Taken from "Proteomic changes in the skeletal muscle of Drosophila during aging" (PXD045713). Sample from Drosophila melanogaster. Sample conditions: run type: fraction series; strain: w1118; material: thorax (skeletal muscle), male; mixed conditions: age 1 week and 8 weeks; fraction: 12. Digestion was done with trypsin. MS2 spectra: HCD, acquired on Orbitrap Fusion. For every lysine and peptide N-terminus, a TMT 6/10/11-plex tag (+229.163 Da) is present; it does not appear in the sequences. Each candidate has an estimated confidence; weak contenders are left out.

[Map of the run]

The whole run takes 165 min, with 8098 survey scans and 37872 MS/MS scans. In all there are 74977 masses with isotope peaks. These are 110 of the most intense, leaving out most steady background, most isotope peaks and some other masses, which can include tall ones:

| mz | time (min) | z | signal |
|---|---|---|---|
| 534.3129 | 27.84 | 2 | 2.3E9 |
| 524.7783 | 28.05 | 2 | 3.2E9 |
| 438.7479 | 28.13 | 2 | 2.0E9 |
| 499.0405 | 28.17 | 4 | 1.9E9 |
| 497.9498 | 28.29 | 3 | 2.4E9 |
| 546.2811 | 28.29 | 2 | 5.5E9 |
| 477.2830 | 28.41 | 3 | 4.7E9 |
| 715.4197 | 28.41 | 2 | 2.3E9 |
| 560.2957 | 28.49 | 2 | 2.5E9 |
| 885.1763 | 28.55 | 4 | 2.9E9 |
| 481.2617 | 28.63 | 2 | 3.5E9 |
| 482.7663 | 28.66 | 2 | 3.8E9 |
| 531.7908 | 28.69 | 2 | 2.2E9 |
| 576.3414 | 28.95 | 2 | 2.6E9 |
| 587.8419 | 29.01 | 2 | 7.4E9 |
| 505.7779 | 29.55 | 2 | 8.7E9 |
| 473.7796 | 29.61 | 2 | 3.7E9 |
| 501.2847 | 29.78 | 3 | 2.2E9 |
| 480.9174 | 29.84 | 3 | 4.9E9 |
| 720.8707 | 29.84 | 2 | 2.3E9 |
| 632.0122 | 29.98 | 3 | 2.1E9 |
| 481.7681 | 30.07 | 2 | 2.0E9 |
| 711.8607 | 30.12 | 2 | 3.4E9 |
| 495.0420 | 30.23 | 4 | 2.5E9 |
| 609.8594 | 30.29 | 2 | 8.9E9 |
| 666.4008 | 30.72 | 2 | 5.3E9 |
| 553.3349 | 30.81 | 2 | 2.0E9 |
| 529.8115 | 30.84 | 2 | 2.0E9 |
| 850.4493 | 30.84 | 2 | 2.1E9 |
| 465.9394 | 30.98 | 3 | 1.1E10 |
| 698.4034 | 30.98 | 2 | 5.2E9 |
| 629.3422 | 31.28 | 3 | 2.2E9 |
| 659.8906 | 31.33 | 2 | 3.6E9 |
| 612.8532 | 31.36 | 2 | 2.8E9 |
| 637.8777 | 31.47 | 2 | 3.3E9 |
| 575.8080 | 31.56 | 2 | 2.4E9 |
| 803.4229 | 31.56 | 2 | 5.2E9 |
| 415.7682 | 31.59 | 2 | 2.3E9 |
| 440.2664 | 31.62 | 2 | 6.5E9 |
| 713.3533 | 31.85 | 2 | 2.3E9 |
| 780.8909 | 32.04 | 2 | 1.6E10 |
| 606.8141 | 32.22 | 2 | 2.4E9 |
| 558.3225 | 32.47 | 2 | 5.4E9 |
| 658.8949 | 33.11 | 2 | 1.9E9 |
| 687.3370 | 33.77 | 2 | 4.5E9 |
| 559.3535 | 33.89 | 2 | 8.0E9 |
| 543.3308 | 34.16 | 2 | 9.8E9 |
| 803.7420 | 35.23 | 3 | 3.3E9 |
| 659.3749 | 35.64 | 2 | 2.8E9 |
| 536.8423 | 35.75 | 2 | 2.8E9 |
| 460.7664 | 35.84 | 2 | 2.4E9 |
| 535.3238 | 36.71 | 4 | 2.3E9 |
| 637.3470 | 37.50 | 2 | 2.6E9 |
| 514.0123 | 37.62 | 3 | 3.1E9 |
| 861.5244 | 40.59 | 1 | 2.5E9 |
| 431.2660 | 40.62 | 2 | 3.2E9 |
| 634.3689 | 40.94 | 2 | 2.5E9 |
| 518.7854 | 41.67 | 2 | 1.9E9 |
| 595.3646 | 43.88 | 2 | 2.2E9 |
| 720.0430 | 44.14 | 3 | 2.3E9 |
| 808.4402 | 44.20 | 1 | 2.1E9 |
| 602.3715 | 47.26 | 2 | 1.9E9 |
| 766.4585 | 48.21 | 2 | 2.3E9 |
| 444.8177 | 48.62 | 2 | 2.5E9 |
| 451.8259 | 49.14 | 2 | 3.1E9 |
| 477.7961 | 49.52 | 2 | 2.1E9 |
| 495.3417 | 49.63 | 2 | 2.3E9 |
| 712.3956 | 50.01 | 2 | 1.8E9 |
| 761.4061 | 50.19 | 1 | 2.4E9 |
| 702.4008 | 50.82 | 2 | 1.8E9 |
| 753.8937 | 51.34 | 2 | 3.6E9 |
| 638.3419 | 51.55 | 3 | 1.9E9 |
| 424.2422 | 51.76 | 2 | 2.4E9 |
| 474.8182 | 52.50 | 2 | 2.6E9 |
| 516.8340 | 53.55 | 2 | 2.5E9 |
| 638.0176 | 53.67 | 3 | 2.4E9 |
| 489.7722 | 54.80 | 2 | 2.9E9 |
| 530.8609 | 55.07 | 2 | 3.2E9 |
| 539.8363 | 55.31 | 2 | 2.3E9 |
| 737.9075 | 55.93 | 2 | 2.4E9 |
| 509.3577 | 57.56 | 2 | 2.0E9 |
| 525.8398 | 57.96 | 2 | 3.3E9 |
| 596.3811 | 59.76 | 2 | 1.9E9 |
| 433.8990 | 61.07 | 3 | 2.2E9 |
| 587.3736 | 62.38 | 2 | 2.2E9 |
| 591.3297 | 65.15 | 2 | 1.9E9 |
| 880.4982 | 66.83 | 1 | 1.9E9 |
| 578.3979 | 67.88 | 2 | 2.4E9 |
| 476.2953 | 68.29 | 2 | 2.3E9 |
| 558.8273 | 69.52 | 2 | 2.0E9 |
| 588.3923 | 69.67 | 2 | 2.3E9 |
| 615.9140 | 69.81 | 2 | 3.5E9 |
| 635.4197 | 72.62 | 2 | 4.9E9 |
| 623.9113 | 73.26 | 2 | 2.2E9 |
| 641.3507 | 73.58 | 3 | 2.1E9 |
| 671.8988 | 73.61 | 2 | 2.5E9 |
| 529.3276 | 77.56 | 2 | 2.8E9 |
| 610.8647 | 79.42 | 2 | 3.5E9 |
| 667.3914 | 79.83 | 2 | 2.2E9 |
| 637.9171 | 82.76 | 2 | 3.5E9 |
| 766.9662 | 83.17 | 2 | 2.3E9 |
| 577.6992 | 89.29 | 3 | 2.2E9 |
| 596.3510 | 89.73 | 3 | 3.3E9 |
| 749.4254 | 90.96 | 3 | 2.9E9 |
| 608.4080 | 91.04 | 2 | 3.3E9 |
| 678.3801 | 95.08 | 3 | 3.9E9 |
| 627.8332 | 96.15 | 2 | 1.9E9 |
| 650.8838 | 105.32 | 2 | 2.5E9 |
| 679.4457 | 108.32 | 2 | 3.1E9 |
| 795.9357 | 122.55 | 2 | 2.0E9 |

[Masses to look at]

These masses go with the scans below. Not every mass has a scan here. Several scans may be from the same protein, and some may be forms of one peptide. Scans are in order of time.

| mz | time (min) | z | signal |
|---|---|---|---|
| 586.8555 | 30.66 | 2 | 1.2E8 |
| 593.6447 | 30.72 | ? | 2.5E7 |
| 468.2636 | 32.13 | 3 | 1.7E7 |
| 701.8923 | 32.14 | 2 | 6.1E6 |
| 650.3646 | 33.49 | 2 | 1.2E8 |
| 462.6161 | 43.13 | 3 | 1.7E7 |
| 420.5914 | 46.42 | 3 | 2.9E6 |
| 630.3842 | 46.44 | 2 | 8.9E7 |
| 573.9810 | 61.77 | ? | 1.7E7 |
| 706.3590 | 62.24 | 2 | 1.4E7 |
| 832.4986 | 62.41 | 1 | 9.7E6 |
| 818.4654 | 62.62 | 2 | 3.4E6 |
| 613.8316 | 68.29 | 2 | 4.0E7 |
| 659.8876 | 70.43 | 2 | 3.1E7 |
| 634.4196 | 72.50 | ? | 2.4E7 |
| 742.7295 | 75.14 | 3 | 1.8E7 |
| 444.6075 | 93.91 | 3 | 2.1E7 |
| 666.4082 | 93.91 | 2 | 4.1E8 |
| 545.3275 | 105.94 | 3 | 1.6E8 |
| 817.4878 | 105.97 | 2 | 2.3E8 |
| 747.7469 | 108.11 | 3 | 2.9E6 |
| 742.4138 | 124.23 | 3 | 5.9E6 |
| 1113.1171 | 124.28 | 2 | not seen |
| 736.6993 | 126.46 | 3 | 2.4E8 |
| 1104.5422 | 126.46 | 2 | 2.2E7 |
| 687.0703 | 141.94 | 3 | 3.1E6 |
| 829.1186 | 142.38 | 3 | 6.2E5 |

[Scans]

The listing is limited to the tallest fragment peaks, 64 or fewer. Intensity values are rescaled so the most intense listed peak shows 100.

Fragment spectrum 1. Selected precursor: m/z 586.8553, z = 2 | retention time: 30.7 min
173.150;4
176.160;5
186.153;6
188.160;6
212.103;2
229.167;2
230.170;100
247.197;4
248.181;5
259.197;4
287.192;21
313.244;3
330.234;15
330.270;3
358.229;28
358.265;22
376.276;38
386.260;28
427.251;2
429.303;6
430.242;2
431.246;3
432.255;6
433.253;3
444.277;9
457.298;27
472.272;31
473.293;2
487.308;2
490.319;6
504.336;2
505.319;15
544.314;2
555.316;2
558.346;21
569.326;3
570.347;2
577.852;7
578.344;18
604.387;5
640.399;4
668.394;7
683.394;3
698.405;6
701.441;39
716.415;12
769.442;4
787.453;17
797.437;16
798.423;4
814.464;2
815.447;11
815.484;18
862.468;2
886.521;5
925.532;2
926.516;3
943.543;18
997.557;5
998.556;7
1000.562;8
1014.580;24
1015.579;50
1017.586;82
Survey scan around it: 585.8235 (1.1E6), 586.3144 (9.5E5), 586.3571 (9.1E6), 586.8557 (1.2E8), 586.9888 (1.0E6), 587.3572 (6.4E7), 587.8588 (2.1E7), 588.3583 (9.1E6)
Labelled peaks:
intact tag: 230.170
a1: 259.197
b1: 287.192
a2: 358.265
y1: 376.276
b2: 386.260
a3: 429.303
b3: 457.298
y2-NH3: 473.293
y2: 490.319
y3-NH3: 570.347
parent-H2O²⁺: 577.852
parent-NH3²⁺: 578.344
b5: 683.394
y4-H2O: 698.405
y4: 716.415
y5-H2O: 769.442
y5: 787.453
b6: 797.437
y6: 886.521
First choice: GVAEPNK (fairly confident, 90%)

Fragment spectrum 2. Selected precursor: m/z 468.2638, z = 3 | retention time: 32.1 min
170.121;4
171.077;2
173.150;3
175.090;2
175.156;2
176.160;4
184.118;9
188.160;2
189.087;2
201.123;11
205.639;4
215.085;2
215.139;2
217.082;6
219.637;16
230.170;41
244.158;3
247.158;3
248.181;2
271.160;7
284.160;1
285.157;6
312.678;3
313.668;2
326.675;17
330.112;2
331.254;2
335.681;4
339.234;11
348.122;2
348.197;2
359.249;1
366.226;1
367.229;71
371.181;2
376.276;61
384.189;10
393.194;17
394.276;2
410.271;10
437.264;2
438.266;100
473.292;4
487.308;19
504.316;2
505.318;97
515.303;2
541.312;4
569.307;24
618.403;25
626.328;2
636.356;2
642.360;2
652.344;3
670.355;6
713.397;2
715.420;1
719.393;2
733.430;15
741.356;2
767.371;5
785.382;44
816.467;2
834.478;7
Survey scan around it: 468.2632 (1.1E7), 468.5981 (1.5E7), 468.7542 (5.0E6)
Labelled peaks:
b1²⁺: 184.118
internal TD-CO: 189.087
internal TD: 217.082
b2²⁺: 219.637
intact tag: 230.170
y2-H2O²⁺: 244.158
b3²⁺: 285.157
b4-H2O²⁺: 326.675
internal MTD-H2O: 330.112
b4²⁺: 335.681
a1: 339.234
internal MTD: 348.122
y1-NH3: 359.249
b1: 367.229
y1: 376.276
b5-H2O²⁺: 384.189
b5²⁺: 393.194
a2: 410.271
b2: 438.266
y2-H2O: 487.308
y2: 505.318
a3: 541.312
b3: 569.307
y3: 618.403
a4: 642.360
b4-H2O: 652.344
b4: 670.355
y4-H2O: 715.420
y4: 733.430
b5-H2O: 767.371
b5: 785.382
y5-H2O: 816.467
y5: 834.478
First choice: HAMTDIEK (confident, 99%)

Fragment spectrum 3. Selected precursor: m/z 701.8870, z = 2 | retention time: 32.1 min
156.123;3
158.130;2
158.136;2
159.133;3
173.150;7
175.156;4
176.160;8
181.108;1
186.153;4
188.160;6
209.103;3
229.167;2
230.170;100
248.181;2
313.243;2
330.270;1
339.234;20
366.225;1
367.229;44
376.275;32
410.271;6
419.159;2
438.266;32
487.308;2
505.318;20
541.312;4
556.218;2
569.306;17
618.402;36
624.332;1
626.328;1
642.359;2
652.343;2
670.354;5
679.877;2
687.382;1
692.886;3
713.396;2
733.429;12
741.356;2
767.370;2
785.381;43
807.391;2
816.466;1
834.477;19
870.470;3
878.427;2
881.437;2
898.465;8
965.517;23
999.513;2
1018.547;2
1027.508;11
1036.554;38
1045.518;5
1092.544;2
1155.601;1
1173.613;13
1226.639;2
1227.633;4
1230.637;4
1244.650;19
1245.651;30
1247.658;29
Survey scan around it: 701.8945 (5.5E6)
The same neutral mass as scan 2, in a different charge state and at about the same time. Recurring here: that scan's b3, b4, b5, y1, y2, y3, y4 and y5.
Labelled peaks:
intact tag: 230.170
a1: 339.234
b1: 367.229
y1: 376.275
a2: 410.271
internal AMTD: 419.159
b2: 438.266
y2-H2O: 487.308
y2: 505.318
a3: 541.312
b3: 569.306
y3: 618.402
a4: 642.359
b4-H2O: 652.343
b4: 670.354
parent-H2O²⁺: 692.886
y4: 733.429
b5-H2O: 767.370
b5: 785.381
y5-H2O: 816.466
y5: 834.477
a6: 870.470
b6: 898.465
y6: 965.517
a7: 999.513
y7-H2O: 1018.547
b7: 1027.508
y7: 1036.554
First choice: HAMTDIEK (fairly confident, 90%)

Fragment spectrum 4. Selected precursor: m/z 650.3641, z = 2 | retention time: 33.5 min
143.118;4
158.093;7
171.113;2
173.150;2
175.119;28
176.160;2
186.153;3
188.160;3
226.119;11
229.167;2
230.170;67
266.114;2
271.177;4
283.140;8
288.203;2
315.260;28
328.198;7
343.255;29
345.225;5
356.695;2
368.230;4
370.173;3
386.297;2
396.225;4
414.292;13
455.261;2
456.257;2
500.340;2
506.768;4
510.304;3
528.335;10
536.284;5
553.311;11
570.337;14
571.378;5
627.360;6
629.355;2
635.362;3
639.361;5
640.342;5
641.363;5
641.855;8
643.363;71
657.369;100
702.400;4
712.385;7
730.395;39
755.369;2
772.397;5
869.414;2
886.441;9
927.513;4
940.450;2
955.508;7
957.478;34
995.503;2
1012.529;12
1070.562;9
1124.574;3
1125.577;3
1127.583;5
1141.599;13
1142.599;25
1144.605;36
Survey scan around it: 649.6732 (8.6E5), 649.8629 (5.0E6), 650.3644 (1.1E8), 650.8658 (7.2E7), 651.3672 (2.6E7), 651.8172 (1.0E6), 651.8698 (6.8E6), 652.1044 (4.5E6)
Labelled peaks:
internal GI-CO: 143.118
y1-NH3: 158.093
internal GI: 171.113
y1: 175.119
internal PQ: 226.119
intact tag: 230.170
y2-NH3: 271.177
internal PQG: 283.140
y2: 288.203
a1: 315.260
y3-NH3: 328.198
b1: 343.255
y3: 345.225
internal SPQG: 370.173
a2: 386.297
internal PQGI: 396.225
b2: 414.292
y4-NH3: 456.257
a3: 500.340
b3: 528.335
y5-NH3: 553.311
y5: 570.337
y6-H2O: 639.361
y6-NH3: 640.342
parent-H2O²⁺: 641.363
parent-NH3²⁺: 641.855
b4: 643.363
y6: 657.369
a5: 702.400
b5-H2O: 712.385
b5: 730.395
y7-NH3: 755.369
y7: 772.397
y8-NH3: 869.414
y8: 886.441
a7: 927.513
y9-NH3: 940.450
b7: 955.508
y9: 957.478
b8-NH3: 995.503
b8: 1012.529
First choice: IANDSPQGIR (confident, 99%)

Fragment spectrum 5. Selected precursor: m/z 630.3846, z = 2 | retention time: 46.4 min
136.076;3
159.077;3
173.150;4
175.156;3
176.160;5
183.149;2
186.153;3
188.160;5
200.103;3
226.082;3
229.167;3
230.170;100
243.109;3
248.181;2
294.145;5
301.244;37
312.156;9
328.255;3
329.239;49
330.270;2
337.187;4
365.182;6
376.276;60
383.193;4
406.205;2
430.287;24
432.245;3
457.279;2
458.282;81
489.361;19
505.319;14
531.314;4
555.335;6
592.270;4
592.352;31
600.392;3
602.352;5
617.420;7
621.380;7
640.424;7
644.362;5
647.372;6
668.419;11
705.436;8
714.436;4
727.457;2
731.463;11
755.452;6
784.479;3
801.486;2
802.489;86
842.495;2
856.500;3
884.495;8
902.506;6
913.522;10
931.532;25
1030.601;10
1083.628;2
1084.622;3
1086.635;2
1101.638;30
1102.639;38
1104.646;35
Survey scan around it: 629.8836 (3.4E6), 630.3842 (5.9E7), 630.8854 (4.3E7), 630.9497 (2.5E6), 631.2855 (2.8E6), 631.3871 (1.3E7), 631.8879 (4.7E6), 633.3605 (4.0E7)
Labelled peaks:
intact tag: 230.170
a1: 301.244
b1: 329.239
y1: 376.276
a2: 430.287
b2: 458.282
y2: 505.319
b3: 555.335
y3: 592.352
parent-H2O²⁺: 621.380
a4: 640.424
b4: 668.419
y4: 705.436
a5: 727.457
b5: 755.452
y5-H2O: 784.479
y5: 802.489
a6: 856.500
b6: 884.495
y6-H2O: 913.522
y6: 931.532
First choice: VEPLSEK (confident, 99%)

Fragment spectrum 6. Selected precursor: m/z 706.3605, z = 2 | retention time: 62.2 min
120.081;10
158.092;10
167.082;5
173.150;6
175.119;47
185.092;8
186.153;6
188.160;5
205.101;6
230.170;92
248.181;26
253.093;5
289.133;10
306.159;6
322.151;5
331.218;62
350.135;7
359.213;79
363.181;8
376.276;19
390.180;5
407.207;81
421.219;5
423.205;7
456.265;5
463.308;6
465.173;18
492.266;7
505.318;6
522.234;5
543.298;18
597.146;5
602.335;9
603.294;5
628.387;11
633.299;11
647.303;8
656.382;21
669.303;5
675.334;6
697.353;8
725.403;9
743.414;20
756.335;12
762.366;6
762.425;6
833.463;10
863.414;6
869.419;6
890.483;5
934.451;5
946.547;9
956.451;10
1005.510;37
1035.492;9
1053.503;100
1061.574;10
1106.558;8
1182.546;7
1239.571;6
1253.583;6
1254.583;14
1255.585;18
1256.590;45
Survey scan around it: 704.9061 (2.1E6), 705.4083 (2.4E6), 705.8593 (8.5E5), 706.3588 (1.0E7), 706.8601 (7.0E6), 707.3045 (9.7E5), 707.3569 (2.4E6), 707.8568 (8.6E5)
Labelled peaks:
imm F: 120.081
y1-NH3: 158.092
internal PS-H2O: 167.082
y1: 175.119
internal PS: 185.092
intact tag: 230.170
y2-NH3: 289.133
y2: 306.159
a1: 331.218
internal SFD: 350.135
b1: 359.213
y3-NH3: 390.180
y3: 407.207
b2: 456.265
y4: 522.234
b3: 543.298
a4: 628.387
internal PSISFD: 647.303
b4: 656.382
y5: 669.303
parent-H2O²⁺: 697.353
b5-H2O: 725.403
b5: 743.414
y6: 756.335
y7: 869.419
b6: 890.483
y8: 956.451
b7: 1005.510
y9-H2O: 1035.492
y9: 1053.503
b8: 1106.558
First choice: EPSISFDTMR (confident, 99%)

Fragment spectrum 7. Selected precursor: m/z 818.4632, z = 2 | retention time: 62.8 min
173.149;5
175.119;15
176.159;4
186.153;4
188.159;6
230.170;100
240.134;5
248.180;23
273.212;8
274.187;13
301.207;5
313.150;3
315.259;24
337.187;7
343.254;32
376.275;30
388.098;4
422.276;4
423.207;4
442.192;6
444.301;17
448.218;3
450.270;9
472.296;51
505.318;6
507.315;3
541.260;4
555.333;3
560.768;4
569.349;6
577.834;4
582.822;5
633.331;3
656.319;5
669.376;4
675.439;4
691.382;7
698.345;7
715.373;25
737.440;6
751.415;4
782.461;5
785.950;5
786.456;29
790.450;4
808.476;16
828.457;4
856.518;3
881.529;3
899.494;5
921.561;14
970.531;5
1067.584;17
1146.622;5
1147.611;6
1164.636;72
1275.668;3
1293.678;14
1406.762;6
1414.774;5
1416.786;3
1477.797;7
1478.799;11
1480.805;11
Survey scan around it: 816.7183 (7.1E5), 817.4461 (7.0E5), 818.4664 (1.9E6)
Labelled peaks:
y1: 175.119
intact tag: 230.170
internal PAA: 240.134
y2: 274.187
internal PSQ: 313.150
a1: 315.259
internal PPAA: 337.187
b1: 343.254
internal PSQE: 442.192
a2: 444.301
internal PPAAI: 450.270
b2: 472.296
internal PSQEV: 541.260
b3: 569.349
y11²⁺: 582.822
y6-NH3: 698.345
y6: 715.373
b5: 737.440
b6: 808.476
y7: 828.457
y8: 899.494
b7: 921.561
y9: 970.531
y10: 1067.584
y11-H2O: 1146.622
y11-NH3: 1147.611
y11: 1164.636
y12-H2O: 1275.668
y12: 1293.678
First choice: IEPPAAIPSQEVR (confident, 99%)

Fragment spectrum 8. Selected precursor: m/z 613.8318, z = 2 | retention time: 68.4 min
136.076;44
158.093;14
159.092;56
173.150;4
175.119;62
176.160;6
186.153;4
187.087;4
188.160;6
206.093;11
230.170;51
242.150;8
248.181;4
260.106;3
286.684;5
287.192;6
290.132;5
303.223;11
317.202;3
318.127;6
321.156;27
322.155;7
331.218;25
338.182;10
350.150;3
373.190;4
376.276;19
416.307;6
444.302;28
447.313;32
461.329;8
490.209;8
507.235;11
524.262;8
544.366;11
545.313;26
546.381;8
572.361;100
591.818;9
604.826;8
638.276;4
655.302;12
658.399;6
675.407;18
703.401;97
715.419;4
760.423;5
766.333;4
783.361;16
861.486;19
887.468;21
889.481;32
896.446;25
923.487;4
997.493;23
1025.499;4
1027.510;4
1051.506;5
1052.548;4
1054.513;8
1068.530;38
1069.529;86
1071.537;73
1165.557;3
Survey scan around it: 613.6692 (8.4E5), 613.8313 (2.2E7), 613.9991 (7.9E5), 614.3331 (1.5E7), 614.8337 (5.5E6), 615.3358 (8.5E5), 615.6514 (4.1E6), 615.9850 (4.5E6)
Labelled peaks:
imm Y: 136.076
y1-NH3: 158.093
imm W: 159.092
y1: 175.119
intact tag: 230.170
internal LQ: 242.150
internal QM: 260.106
internal MW-CO: 290.132
a1: 303.223
internal MW: 318.127
y2-NH3: 321.156
internal WY-CO: 322.155
b1: 331.218
y2: 338.182
internal WY: 350.150
internal LQM: 373.190
a2: 416.307
b2: 444.302
y3-NH3: 507.235
y3: 524.262
a3: 544.366
b3: 572.361
parent-H2O²⁺: 604.826
y4-NH3: 638.276
y4: 655.302
a4: 675.407
b4: 703.401
y5-NH3: 766.333
y5: 783.361
a5: 861.486
b5: 889.481
y6: 896.446
b6: 1052.548
First choice: TLQMWYR (confident, 99%)

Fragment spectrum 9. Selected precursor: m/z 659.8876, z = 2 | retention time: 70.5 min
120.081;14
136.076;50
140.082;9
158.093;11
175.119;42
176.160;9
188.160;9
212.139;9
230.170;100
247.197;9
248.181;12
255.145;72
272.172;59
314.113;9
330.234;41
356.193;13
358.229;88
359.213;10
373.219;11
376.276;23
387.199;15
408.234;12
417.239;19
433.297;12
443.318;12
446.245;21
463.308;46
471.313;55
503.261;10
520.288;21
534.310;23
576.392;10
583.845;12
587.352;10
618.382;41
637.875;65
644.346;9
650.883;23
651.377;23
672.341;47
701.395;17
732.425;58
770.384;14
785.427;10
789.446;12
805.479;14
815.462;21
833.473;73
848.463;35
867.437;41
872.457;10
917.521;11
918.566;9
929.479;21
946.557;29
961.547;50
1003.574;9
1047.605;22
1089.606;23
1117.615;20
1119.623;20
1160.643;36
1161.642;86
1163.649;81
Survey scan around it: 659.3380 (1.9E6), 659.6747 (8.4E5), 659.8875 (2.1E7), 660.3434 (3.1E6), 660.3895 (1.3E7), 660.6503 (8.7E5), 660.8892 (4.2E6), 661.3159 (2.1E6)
Labelled peaks:
imm F: 120.081
y1-NH3: 158.093
y1: 175.119
intact tag: 230.170
y2-NH3: 255.145
y2: 272.172
a1: 330.234
y3-NH3: 356.193
b1: 358.229
y3: 373.219
a2: 443.318
b2: 471.313
y5: 587.352
b3: 618.382
parent-H2O²⁺: 650.883
parent-NH3²⁺: 651.377
y6: 701.395
b4: 732.425
a5: 805.479
b5-H2O: 815.462
b5: 833.473
y7: 848.463
a6: 918.566
b6: 946.557
y8: 961.547
b7: 1047.605
First choice: QLFNTLTPR (confident, 99%)

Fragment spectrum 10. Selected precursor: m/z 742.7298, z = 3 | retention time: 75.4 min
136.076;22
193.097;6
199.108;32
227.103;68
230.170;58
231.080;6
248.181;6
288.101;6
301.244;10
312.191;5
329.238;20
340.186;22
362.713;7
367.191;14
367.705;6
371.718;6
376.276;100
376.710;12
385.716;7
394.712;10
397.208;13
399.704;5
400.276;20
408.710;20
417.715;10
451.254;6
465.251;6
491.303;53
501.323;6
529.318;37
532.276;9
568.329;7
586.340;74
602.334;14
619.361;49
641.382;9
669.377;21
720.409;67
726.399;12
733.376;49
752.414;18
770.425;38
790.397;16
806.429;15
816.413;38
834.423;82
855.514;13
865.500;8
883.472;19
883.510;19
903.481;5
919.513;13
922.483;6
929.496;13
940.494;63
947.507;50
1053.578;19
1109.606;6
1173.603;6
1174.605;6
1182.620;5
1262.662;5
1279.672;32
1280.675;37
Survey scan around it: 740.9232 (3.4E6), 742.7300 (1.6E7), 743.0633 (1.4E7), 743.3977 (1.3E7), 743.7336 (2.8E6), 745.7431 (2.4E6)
Labelled peaks:
imm Y: 136.076
internal PE-CO: 199.108
internal PE: 227.103
intact tag: 230.170
a1: 301.244
internal TLP: 312.191
b1: 329.238
internal LPE: 340.186
y1: 376.276
internal PELG: 397.208
b2: 400.276
y2: 491.303
a3: 501.323
b3: 529.318
b4-H2O: 568.329
b4: 586.340
y3-NH3: 602.334
y3: 619.361
b5-CH4SO: 669.377
y4: 720.409
b5: 733.376
b6-CH4SO: 770.425
a6: 806.429
b6-H2O: 816.413
b6: 834.423
y5: 883.472
b7-CH4SO: 883.510
a7: 919.513
y6-H2O: 922.483
b7-H2O: 929.496
y6: 940.494
b7: 947.507
y7: 1053.578
b9-CH4SO: 1109.606
b9: 1173.603
b9+i: 1174.605
y8: 1182.620
y9: 1279.672
y9+i: 1280.675
First choice: VAEGM[+15.9949]TLPELGYTQDK (confident, 99%)

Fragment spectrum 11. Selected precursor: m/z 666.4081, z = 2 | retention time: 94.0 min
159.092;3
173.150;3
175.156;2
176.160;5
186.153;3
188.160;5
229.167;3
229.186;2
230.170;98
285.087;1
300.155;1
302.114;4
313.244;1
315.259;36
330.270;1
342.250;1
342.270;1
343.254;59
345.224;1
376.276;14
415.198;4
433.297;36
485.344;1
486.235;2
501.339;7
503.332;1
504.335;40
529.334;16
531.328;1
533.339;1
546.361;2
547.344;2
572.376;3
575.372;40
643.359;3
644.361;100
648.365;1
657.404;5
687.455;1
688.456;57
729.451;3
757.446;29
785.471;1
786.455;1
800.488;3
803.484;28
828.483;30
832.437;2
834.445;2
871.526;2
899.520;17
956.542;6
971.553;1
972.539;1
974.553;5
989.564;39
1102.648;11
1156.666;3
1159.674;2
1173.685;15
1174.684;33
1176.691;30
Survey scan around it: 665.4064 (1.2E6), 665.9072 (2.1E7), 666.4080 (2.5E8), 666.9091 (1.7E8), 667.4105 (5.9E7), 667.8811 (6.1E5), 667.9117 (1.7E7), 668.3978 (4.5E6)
Labelled peaks:
imm W: 159.092
intact tag: 230.170
internal DLA: 300.155
internal WD: 302.114
a1: 315.259
b1: 343.254
y1: 376.276
internal WDL: 415.198
y2: 433.297
internal WDLA: 486.235
a2: 501.339
y3: 504.335
b2: 529.334
y4: 575.372
b3: 644.361
parent-H2O²⁺: 657.404
y5: 688.456
a4: 729.451
b4: 757.446
y6-H2O: 785.471
y6-NH3: 786.455
a5: 800.488
y6: 803.484
b5: 828.483
a6: 871.526
b6: 899.520
b7: 956.542
y7-H2O: 971.553
y7-NH3: 972.539
y7: 989.564
First choice: LWDLAAGK (confident, 99%)

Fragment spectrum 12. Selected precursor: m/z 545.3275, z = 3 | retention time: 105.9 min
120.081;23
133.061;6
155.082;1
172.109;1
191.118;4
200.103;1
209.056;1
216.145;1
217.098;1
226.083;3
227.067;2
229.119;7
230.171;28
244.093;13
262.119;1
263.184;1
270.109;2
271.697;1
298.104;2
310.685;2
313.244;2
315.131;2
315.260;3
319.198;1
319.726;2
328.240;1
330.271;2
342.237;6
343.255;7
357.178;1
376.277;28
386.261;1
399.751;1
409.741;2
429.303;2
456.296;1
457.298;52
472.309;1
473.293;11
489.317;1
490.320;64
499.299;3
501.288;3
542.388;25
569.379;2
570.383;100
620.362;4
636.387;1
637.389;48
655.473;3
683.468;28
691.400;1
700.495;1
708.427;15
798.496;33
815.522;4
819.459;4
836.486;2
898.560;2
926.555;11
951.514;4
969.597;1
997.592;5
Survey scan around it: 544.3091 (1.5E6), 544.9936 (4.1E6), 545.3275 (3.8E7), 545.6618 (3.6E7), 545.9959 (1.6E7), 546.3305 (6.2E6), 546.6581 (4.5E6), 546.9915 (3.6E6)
Labelled peaks:
imm F: 120.081
internal QA-CO: 172.109
internal QA: 200.103
internal ID: 229.119
intact tag: 230.171
internal DQ: 244.093
internal FN: 262.119
y3-NH3²⁺: 310.685
internal DQA: 315.131
a1: 315.260
y3²⁺: 319.198
b1: 343.255
internal IDQ: 357.178
y1: 376.277
a2: 429.303
b2: 457.298
y2-H2O: 472.309
y2-NH3: 473.293
y2: 490.320
a3: 542.388
b3: 570.383
y3-NH3: 620.362
y3: 637.389
a4: 655.473
b4: 683.468
y4-NH3: 691.400
y4: 708.427
b5: 798.496
y5-NH3: 819.459
y5: 836.486
a6: 898.560
b6: 926.555
y6: 951.514
a7: 969.597
b7: 997.592
First choice: LNIIDQAFNK (confident, 99%)

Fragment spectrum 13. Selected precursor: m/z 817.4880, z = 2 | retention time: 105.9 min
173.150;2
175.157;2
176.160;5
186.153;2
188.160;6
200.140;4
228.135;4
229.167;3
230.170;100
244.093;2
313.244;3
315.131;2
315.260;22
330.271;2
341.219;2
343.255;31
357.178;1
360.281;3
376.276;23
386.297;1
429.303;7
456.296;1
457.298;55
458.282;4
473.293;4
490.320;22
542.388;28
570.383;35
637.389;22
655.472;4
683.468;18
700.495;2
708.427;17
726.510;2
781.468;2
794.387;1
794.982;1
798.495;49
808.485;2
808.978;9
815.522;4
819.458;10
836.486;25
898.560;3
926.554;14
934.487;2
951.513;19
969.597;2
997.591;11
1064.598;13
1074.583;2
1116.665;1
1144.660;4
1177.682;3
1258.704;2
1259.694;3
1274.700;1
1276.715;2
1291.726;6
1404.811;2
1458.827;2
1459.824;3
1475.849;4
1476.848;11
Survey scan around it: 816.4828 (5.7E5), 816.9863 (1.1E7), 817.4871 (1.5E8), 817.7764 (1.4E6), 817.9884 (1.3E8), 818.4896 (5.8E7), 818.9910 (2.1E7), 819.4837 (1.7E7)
Same neutral mass as scan 12, at another charge and at about the same time. The peaks in common include scan 12's b6, b7, y1, y2, y3, y4, y5 and y6.
Labelled peaks:
internal NI-CO: 200.140
internal NI: 228.135
intact tag: 230.170
internal DQ: 244.093
internal DQA: 315.131
a1: 315.260
internal NII: 341.219
b1: 343.255
internal IDQ: 357.178
y1: 376.276
a2: 429.303
b2: 457.298
y2-NH3: 473.293
y2: 490.320
a3: 542.388
b3: 570.383
y3: 637.389
a4: 655.472
b4: 683.468
y4: 708.427
b5-NH3: 781.468
b5: 798.495
parent-H2O²⁺: 808.485
parent-NH3²⁺: 808.978
y5-NH3: 819.458
y5: 836.486
a6: 898.560
b6: 926.554
y6-NH3: 934.487
y6: 951.513
a7: 969.597
b7: 997.591
y7: 1064.598
a8: 1116.665
b8: 1144.660
y8: 1177.682
b9: 1258.704
y9-NH3: 1274.700
y9: 1291.726
First choice: LNIIDQAFNK (confident, 99%)

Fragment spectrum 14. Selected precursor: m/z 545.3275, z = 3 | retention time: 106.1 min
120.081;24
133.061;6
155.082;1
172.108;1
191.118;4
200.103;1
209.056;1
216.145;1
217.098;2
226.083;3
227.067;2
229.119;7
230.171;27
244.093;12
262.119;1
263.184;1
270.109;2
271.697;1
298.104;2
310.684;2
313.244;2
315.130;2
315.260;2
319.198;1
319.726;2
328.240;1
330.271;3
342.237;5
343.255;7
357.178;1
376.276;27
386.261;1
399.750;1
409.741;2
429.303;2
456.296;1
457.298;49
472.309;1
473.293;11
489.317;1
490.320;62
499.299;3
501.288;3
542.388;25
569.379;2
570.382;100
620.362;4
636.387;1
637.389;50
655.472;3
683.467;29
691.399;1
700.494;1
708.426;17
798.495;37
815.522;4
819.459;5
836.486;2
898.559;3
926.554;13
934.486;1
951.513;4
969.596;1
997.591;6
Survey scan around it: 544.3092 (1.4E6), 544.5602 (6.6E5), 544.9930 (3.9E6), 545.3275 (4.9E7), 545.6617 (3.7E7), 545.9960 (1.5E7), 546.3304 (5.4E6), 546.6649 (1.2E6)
The same precursor as scan 12 and at about the same time. Shared peaks include that scan's b7, y1, y2, y3, y3²⁺, y4, y5 and y6.
Labelled peaks:
imm F: 120.081
internal QA-CO: 172.108
internal QA: 200.103
internal ID: 229.119
intact tag: 230.171
internal DQ: 244.093
internal FN: 262.119
y3-NH3²⁺: 310.684
internal DQA: 315.130
a1: 315.260
y3²⁺: 319.198
b1: 343.255
internal IDQ: 357.178
y1: 376.276
a2: 429.303
b2: 457.298
y2-H2O: 472.309
y2-NH3: 473.293
y2: 490.320
a3: 542.388
b3: 570.382
y3-NH3: 620.362
y3: 637.389
a4: 655.472
b4: 683.467
y4-NH3: 691.399
y4: 708.426
b5: 798.495
y5-NH3: 819.459
y5: 836.486
a6: 898.559
b6: 926.554
y6-NH3: 934.486
y6: 951.513
a7: 969.596
b7: 997.591
First choice: LNIIDQAFNK (confident, 99%)

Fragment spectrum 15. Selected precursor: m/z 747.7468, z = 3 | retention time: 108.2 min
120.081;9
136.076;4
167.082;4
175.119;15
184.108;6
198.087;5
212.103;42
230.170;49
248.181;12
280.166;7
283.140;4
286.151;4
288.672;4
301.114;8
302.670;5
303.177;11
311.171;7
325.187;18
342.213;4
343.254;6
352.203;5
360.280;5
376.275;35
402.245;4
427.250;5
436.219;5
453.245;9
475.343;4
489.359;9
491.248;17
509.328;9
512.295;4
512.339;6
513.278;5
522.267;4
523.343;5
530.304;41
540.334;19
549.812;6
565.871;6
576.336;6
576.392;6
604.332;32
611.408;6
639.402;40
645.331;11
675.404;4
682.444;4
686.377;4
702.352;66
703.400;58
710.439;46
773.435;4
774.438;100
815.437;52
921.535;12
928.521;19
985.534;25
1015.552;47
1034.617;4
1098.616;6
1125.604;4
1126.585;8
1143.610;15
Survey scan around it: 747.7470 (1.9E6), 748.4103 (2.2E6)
Labelled peaks:
y1: 175.119
internal PN-CO: 184.108
internal PN: 212.103
intact tag: 230.170
internal APN: 283.140
y3-NH3: 286.151
internal GDQ: 301.114
y3: 303.177
internal PNL: 325.187
y4: 402.245
b2-CH4SO: 427.250
internal PNLQ: 453.245
b2: 491.248
y5-NH3: 513.278
y5: 530.304
b3-CH4SO: 540.334
a3: 576.336
b3: 604.332
b4-CH4SO: 639.402
y6: 645.331
a4: 675.404
b4-NH3: 686.377
y7: 702.352
b4: 703.400
b5-CH4SO: 710.439
b5: 774.438
y8: 815.437
b7-CH4SO: 921.535
y9: 928.521
b7: 985.534
y10: 1015.552
b8-CH4SO: 1034.617
b8: 1098.616
y11-H2O: 1125.604
y11-NH3: 1126.585
y11: 1143.610
First choice: M[+15.9949]NLVAPNLQSLIGDQVGAR (confident, 99%)

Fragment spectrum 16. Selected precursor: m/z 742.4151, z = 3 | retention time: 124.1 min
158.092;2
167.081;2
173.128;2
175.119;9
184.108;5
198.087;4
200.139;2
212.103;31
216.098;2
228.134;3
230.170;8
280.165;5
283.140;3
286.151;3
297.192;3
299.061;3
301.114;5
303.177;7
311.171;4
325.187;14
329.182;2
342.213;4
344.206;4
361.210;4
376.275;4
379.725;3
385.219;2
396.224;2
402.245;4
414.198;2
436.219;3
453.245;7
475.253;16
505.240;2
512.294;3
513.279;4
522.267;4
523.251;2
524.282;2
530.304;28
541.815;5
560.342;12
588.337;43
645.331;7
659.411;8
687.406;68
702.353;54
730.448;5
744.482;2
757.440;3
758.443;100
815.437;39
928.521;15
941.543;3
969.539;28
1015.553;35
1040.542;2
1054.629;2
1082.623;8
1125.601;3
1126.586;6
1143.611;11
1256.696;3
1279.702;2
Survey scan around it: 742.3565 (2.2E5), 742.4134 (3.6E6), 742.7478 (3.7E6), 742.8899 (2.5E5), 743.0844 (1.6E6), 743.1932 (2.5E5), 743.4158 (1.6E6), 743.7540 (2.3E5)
Compared with scan 15, the neutral mass is about 16.00 Da lighter. Recurring here: scan 15's y4, y5, y6, y7, y8, y9, y10 and y11. Shifted by that mass: scan 15's b2 to 475.253, b3 to 588.337, b4 to 687.406, b5 to 758.443, b7 to 969.539.
Labelled peaks:
y1-NH3: 158.092
y1: 175.119
internal PN-CO: 184.108
internal QS-H2O: 198.087
internal NL-CO: 200.139
internal PN: 212.103
internal QS: 216.098
internal NL: 228.134
intact tag: 230.170
internal APN: 283.140
y3-NH3: 286.151
internal GDQ: 301.114
y3: 303.177
internal LQS-H2O: 311.171
internal PNL: 325.187
internal LQS: 329.182
b1: 361.210
y4-NH3: 385.219
internal APNL: 396.224
y4: 402.245
internal IGDQ: 414.198
internal PNLQ: 453.245
b2: 475.253
y5-NH3: 513.279
y5: 530.304
a3: 560.342
b3: 588.337
y6: 645.331
a4: 659.411
b4: 687.406
y7: 702.353
a5: 730.448
b5: 758.443
y8: 815.437
y9: 928.521
a7: 941.543
b7: 969.539
y10: 1015.553
a8: 1054.629
b8: 1082.623
y11-H2O: 1125.601
y11-NH3: 1126.586
y11: 1143.611
y12: 1256.696
b10-H2O: 1279.702
First choice: MNLVAPNLQSLIGDQVGAR (confident, 99%)

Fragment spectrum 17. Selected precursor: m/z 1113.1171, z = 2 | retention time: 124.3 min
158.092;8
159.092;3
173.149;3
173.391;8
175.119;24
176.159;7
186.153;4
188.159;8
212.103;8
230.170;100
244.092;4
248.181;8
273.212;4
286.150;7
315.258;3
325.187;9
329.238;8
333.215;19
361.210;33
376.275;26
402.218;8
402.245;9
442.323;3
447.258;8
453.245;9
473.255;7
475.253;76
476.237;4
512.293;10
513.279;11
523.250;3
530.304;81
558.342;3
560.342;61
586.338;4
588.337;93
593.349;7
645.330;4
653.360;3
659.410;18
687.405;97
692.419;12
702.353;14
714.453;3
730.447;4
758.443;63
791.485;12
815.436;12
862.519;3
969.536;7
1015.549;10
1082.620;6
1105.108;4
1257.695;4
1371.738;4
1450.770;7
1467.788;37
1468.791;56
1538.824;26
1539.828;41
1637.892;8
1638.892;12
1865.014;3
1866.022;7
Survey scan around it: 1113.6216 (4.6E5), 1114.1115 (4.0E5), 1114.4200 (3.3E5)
The same neutral mass as scan 16, in a different charge state and at about the same time. Recurring here: that scan's b8, y1, y4, y5, y6, y7, y8 and y10.
Labelled peaks:
y1-NH3: 158.092
y1: 175.119
internal PN: 212.103
intact tag: 230.170
internal DQ: 244.092
y3-NH3: 286.150
internal PNL: 325.187
a1: 333.215
b1: 361.210
y4: 402.245
a2: 447.258
internal PNLQ: 453.245
b2: 475.253
y5-NH3: 513.279
y5: 530.304
a3: 560.342
b3: 588.337
y6: 645.330
internal PNLQSL: 653.360
a4: 659.410
b4: 687.405
y7: 702.353
a5: 730.447
b5: 758.443
y8: 815.436
b7: 969.536
y10: 1015.549
b8: 1082.620
y14-NH3: 1450.770
y14: 1467.788
y14+i: 1468.791
y15: 1538.824
y15+i: 1539.828
y16: 1637.892
y16+i: 1638.892
y18: 1865.014
y18+i: 1866.022
First choice: MNLVAPNLQSLIGDQVGAR (confident, 99%)

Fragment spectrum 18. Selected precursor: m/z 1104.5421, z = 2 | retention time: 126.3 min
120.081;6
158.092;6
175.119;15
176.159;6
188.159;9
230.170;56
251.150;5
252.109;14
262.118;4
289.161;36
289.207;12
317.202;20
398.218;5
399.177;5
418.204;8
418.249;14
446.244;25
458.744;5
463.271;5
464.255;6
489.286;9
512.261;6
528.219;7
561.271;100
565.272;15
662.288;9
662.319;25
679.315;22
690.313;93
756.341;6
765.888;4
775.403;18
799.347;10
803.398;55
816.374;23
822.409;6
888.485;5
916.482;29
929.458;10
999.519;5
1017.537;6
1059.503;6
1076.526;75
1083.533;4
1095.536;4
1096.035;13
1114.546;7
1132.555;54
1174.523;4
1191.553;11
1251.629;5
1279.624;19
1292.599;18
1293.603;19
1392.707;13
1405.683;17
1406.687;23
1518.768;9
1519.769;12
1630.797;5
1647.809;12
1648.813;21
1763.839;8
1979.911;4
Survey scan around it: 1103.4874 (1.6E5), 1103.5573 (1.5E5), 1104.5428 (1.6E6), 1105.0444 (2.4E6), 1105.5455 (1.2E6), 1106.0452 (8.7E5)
Labelled peaks:
imm F: 120.081
y1-NH3: 158.092
y1: 175.119
intact tag: 230.170
internal LH: 251.150
internal HN: 252.109
internal NF: 262.118
y3: 289.161
a1: 289.207
b1: 317.202
internal FLH: 398.218
internal HNF: 399.177
y4: 418.204
a2: 418.249
b2: 446.244
internal FLHN: 512.261
internal HNFE: 528.219
b3: 561.271
y5: 565.272
y6-NH3: 662.288
a4: 662.319
y6: 679.315
b4: 690.313
a5: 775.403
y7-NH3: 799.347
b5: 803.398
y7: 816.374
b12²⁺: 822.409
a6: 888.485
b6: 916.482
y8: 929.458
b7-H2O: 999.519
b7: 1017.537
y9-NH3: 1059.503
y9: 1076.526
parent-H2O²⁺: 1095.536
parent-NH3²⁺: 1096.035
b8-H2O: 1114.546
b8: 1132.555
y10-NH3: 1174.523
y10: 1191.553
a9: 1251.629
b9: 1279.624
y11: 1292.599
y11+i: 1293.603
b10: 1392.707
y12: 1405.683
y12+i: 1406.687
y13: 1518.768
y13+i: 1519.769
y14-NH3: 1630.797
y14: 1647.809
y14+i: 1648.813
First choice: SEDEILTDFLHNFEGGR (confident, 99%)

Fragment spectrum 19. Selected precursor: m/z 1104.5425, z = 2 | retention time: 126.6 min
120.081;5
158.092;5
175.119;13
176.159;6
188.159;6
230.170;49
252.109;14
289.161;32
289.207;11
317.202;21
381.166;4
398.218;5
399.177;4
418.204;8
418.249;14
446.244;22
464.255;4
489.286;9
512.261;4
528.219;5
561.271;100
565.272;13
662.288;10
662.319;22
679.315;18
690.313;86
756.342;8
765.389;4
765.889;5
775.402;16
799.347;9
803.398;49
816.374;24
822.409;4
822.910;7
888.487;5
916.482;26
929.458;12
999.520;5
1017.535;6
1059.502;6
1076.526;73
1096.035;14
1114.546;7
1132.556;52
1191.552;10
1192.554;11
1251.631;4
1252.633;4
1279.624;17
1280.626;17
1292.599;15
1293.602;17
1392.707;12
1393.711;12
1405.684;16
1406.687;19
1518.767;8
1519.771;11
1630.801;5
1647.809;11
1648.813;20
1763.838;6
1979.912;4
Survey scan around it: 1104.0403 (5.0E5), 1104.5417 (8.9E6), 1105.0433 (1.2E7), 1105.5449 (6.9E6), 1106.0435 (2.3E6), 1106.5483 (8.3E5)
The same precursor as scan 18 and at about the same time. Recurring here: that scan's y7, y8, y9, y10, y11, y12, y13 and y14.
Labelled peaks:
imm F: 120.081
y1-NH3: 158.092
y1: 175.119
intact tag: 230.170
internal HN: 252.109
y3: 289.161
a1: 289.207
b1: 317.202
internal FLH: 398.218
internal HNF: 399.177
y4: 418.204
a2: 418.249
b2: 446.244
internal FLHN: 512.261
internal HNFE: 528.219
b3: 561.271
y5: 565.272
y6-NH3: 662.288
a4: 662.319
y6: 679.315
b4: 690.313
b11²⁺: 765.389
b11²⁺+i: 765.889
a5: 775.402
y7-NH3: 799.347
b5: 803.398
y7: 816.374
b12²⁺: 822.409
b12²⁺+i: 822.910
a6: 888.487
b6: 916.482
y8: 929.458
b7-H2O: 999.520
b7: 1017.535
y9-NH3: 1059.502
y9: 1076.526
parent-NH3²⁺: 1096.035
b8-H2O: 1114.546
b8: 1132.556
y10: 1191.552
y10+i: 1192.554
a9: 1251.631
a9+i: 1252.633
b9: 1279.624
b9+i: 1280.626
y11: 1292.599
y11+i: 1293.602
b10: 1392.707
b10+i: 1393.711
y12: 1405.684
y12+i: 1406.687
y13: 1518.767
y13+i: 1519.771
y14: 1647.809
y14+i: 1648.813
First choice: SEDEILTDFLHNFEGGR (confident, 99%)

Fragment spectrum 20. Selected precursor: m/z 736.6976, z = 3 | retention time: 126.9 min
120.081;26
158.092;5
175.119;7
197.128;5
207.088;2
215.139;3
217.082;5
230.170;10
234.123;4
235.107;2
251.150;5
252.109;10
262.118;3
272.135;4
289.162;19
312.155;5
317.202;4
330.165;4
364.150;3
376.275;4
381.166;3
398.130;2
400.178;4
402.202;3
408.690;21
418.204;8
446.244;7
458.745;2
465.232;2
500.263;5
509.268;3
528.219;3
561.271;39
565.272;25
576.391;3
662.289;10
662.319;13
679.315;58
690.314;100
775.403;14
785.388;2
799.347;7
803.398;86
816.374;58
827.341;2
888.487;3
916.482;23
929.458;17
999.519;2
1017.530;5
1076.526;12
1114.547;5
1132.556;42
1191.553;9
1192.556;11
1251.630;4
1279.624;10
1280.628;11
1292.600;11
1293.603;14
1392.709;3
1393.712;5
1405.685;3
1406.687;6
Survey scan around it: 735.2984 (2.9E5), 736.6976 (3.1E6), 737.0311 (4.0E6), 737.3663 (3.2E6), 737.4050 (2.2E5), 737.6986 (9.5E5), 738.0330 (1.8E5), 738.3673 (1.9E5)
The same neutral mass as scan 19, in a different charge state and at about the same time. The peaks in common include scan 19's y5, y6, y7, y8, y9, y10, y11 and y12.
Labelled peaks:
imm F: 120.081
y1-NH3: 158.092
y1: 175.119
internal LT-H2O: 197.128
internal LT: 215.139
internal TD: 217.082
intact tag: 230.170
internal NF-CO: 234.123
internal LH: 251.150
internal HN: 252.109
internal NF: 262.118
y3-NH3: 272.135
y3: 289.162
internal LTD-H2O: 312.155
b1: 317.202
internal LTD: 330.165
internal TDF: 364.150
y7-NH3²⁺: 400.178
y7²⁺: 408.690
y4: 418.204
b2: 446.244
y8²⁺: 465.232
internal HNFE: 528.219
b3: 561.271
y5: 565.272
y6-NH3: 662.289
a4: 662.319
y6: 679.315
b4: 690.314
a5: 775.403
b5-H2O: 785.388
y7-NH3: 799.347
b5: 803.398
y7: 816.374
a6: 888.487
b6: 916.482
y8: 929.458
b7-H2O: 999.519
b7: 1017.530
y9: 1076.526
b8-H2O: 1114.547
b8: 1132.556
y10: 1191.553
y10+i: 1192.556
a9: 1251.630
b9: 1279.624
b9+i: 1280.628
y11: 1292.600
y11+i: 1293.603
b10: 1392.709
b10+i: 1393.712
y12: 1405.685
First choice: SEDEILTDFLHNFEGGR (confident, 99%)

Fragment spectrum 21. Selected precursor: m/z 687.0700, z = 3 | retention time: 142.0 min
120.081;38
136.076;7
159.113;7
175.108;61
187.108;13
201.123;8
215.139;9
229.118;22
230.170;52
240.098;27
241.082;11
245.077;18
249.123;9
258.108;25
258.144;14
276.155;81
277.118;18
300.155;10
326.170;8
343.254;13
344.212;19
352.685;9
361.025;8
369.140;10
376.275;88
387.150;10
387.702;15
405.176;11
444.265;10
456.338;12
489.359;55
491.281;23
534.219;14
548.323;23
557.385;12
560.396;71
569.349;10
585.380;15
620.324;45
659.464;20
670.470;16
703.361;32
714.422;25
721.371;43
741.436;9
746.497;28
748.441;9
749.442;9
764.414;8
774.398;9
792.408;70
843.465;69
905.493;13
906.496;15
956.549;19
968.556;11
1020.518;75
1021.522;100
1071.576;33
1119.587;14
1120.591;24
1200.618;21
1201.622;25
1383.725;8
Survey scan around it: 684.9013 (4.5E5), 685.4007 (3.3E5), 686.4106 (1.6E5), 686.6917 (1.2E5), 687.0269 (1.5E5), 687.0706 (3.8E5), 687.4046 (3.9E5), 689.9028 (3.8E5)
Labelled peaks:
intact tag: 230.170
internal SVA: 258.144
b1: 343.254
y1: 376.275
b2: 456.338
y2: 489.359
a3: 557.385
y3: 560.396
b3: 585.380
y4: 659.464
b4: 714.422
y5: 746.497
b5: 843.465
b6: 956.549
b7: 1071.576
b8: 1200.618
b8+i: 1201.622
First choice: LLEEEIDELSVALK (confident, 99%)

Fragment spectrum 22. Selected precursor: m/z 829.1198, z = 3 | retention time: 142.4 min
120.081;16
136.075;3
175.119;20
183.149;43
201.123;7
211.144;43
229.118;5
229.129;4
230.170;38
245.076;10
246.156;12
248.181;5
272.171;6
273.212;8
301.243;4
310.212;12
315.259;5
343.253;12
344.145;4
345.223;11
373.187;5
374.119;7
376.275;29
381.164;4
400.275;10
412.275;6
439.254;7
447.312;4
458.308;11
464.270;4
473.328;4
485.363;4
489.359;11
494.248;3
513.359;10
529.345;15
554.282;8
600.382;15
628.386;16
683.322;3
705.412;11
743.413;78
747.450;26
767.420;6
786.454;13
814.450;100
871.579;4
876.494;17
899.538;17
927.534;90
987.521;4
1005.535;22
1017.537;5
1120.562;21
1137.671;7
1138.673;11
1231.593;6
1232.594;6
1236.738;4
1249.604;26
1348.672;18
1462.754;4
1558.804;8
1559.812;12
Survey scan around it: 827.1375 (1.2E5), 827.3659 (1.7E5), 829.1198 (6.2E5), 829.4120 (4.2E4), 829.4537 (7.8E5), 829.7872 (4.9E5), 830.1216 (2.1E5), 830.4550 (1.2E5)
Labelled peaks:
imm F: 120.081
y1: 175.119
internal LP-CO: 183.149
internal ID-CO: 201.123
internal LP: 211.144
internal ID: 229.118
y2-NH3: 229.129
intact tag: 230.170
internal ED: 245.076
y2: 246.156
internal PLV: 310.212
a1: 315.259
b1: 343.253
internal IDD: 344.145
y3: 345.223
internal EDE: 374.119
b2: 400.275
internal PLVE: 439.254
y4: 458.308
a3: 485.363
b3: 513.359
y5: 529.345
internal PLVED: 554.282
y6: 600.382
b4: 628.386
internal PLVEDE: 683.322
b5: 743.413
y7: 747.450
a6: 786.454
b6: 814.450
y8: 876.494
a7: 899.538
b7: 927.534
y9-H2O: 987.521
y9: 1005.535
y10: 1120.562
b9: 1137.671
y11-H2O: 1231.593
y11-H2O+i: 1232.594
b10: 1236.738
y11: 1249.604
y12: 1348.672
y14: 1558.804
y14+i: 1559.812
First choice: LGIDDALPLVEDEEFAALVAR (confident, 99%)

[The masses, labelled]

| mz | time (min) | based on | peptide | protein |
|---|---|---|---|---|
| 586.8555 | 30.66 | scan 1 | GVAEPNK | Ppn |
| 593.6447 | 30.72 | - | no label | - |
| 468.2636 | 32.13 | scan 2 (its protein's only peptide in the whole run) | HAMTDIEK | Ndf (rests on one peptide) |
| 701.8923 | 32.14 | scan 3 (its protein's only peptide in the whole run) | HAMTDIEK | Ndf (rests on one peptide) |
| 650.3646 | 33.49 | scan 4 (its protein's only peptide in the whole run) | IANDSPQGIR | anon-66Db (rests on one peptide) |
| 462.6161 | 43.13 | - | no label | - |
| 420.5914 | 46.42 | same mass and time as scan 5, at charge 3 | VEPLSEK | Ppn (or a close relative) |
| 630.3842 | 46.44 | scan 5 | VEPLSEK | Ppn (or a close relative) |
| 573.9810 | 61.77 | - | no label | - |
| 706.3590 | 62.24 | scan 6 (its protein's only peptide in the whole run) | EPSISFDTMR | Sms (rests on one peptide) |
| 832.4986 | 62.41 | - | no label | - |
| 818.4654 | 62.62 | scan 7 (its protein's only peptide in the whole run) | IEPPAAIPSQEVR | Ndae1 (rests on one peptide) |
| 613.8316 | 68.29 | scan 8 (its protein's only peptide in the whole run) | TLQMWYR | ND-20 (rests on one peptide) |
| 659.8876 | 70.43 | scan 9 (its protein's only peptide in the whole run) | QLFNTLTPR | Jhbp13 (rests on one peptide) |
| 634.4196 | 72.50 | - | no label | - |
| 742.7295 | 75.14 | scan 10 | VAEGM[+15.9949]TLPELGYTQDK | Pcb |
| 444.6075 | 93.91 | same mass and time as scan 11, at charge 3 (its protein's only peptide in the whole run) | LWDLAAGK | Rack1 (rests on one peptide) |
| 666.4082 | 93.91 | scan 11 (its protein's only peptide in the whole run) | LWDLAAGK | Rack1 (rests on one peptide) |
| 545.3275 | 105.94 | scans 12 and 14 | LNIIDQAFNK | GH08978p (Q86PF4) |
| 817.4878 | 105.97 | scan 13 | LNIIDQAFNK | GH08978p (Q86PF4) |
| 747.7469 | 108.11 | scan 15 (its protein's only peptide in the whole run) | M[+15.9949]NLVAPNLQSLIGDQVGAR | Nop56 (rests on one peptide) |
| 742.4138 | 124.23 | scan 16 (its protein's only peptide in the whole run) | MNLVAPNLQSLIGDQVGAR | Nop56 (rests on one peptide) |
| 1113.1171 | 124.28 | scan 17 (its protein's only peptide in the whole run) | MNLVAPNLQSLIGDQVGAR | Nop56 (rests on one peptide) |
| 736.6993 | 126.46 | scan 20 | SEDEILTDFLHNFEGGR | GH08978p (Q86PF4) |
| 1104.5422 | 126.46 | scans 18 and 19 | SEDEILTDFLHNFEGGR | GH08978p (Q86PF4) |
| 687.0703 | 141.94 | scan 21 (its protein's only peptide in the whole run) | LLEEEIDELSVALK | Golgin97 (rests on one peptide) |
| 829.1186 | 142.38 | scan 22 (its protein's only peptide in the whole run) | LGIDDALPLVEDEEFAALVAR | Br140 (rests on one peptide) |

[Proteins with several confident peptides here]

- Scans 1 and 5: 2 peptides of Isoform F of Papilin (Ppn, Q868Z9-2). These scans cover residues 681-687 and 2249-2255 of its 2776 residues. 1 of the peptides could also come from a close relative.
- Scans 12, 13, 14, 18, 19 and 20: 2 peptides of GH08978p (Dmel\CG10126, Q86PF4). These scans cover residues 131-140 and 172-188 of its 227 residues.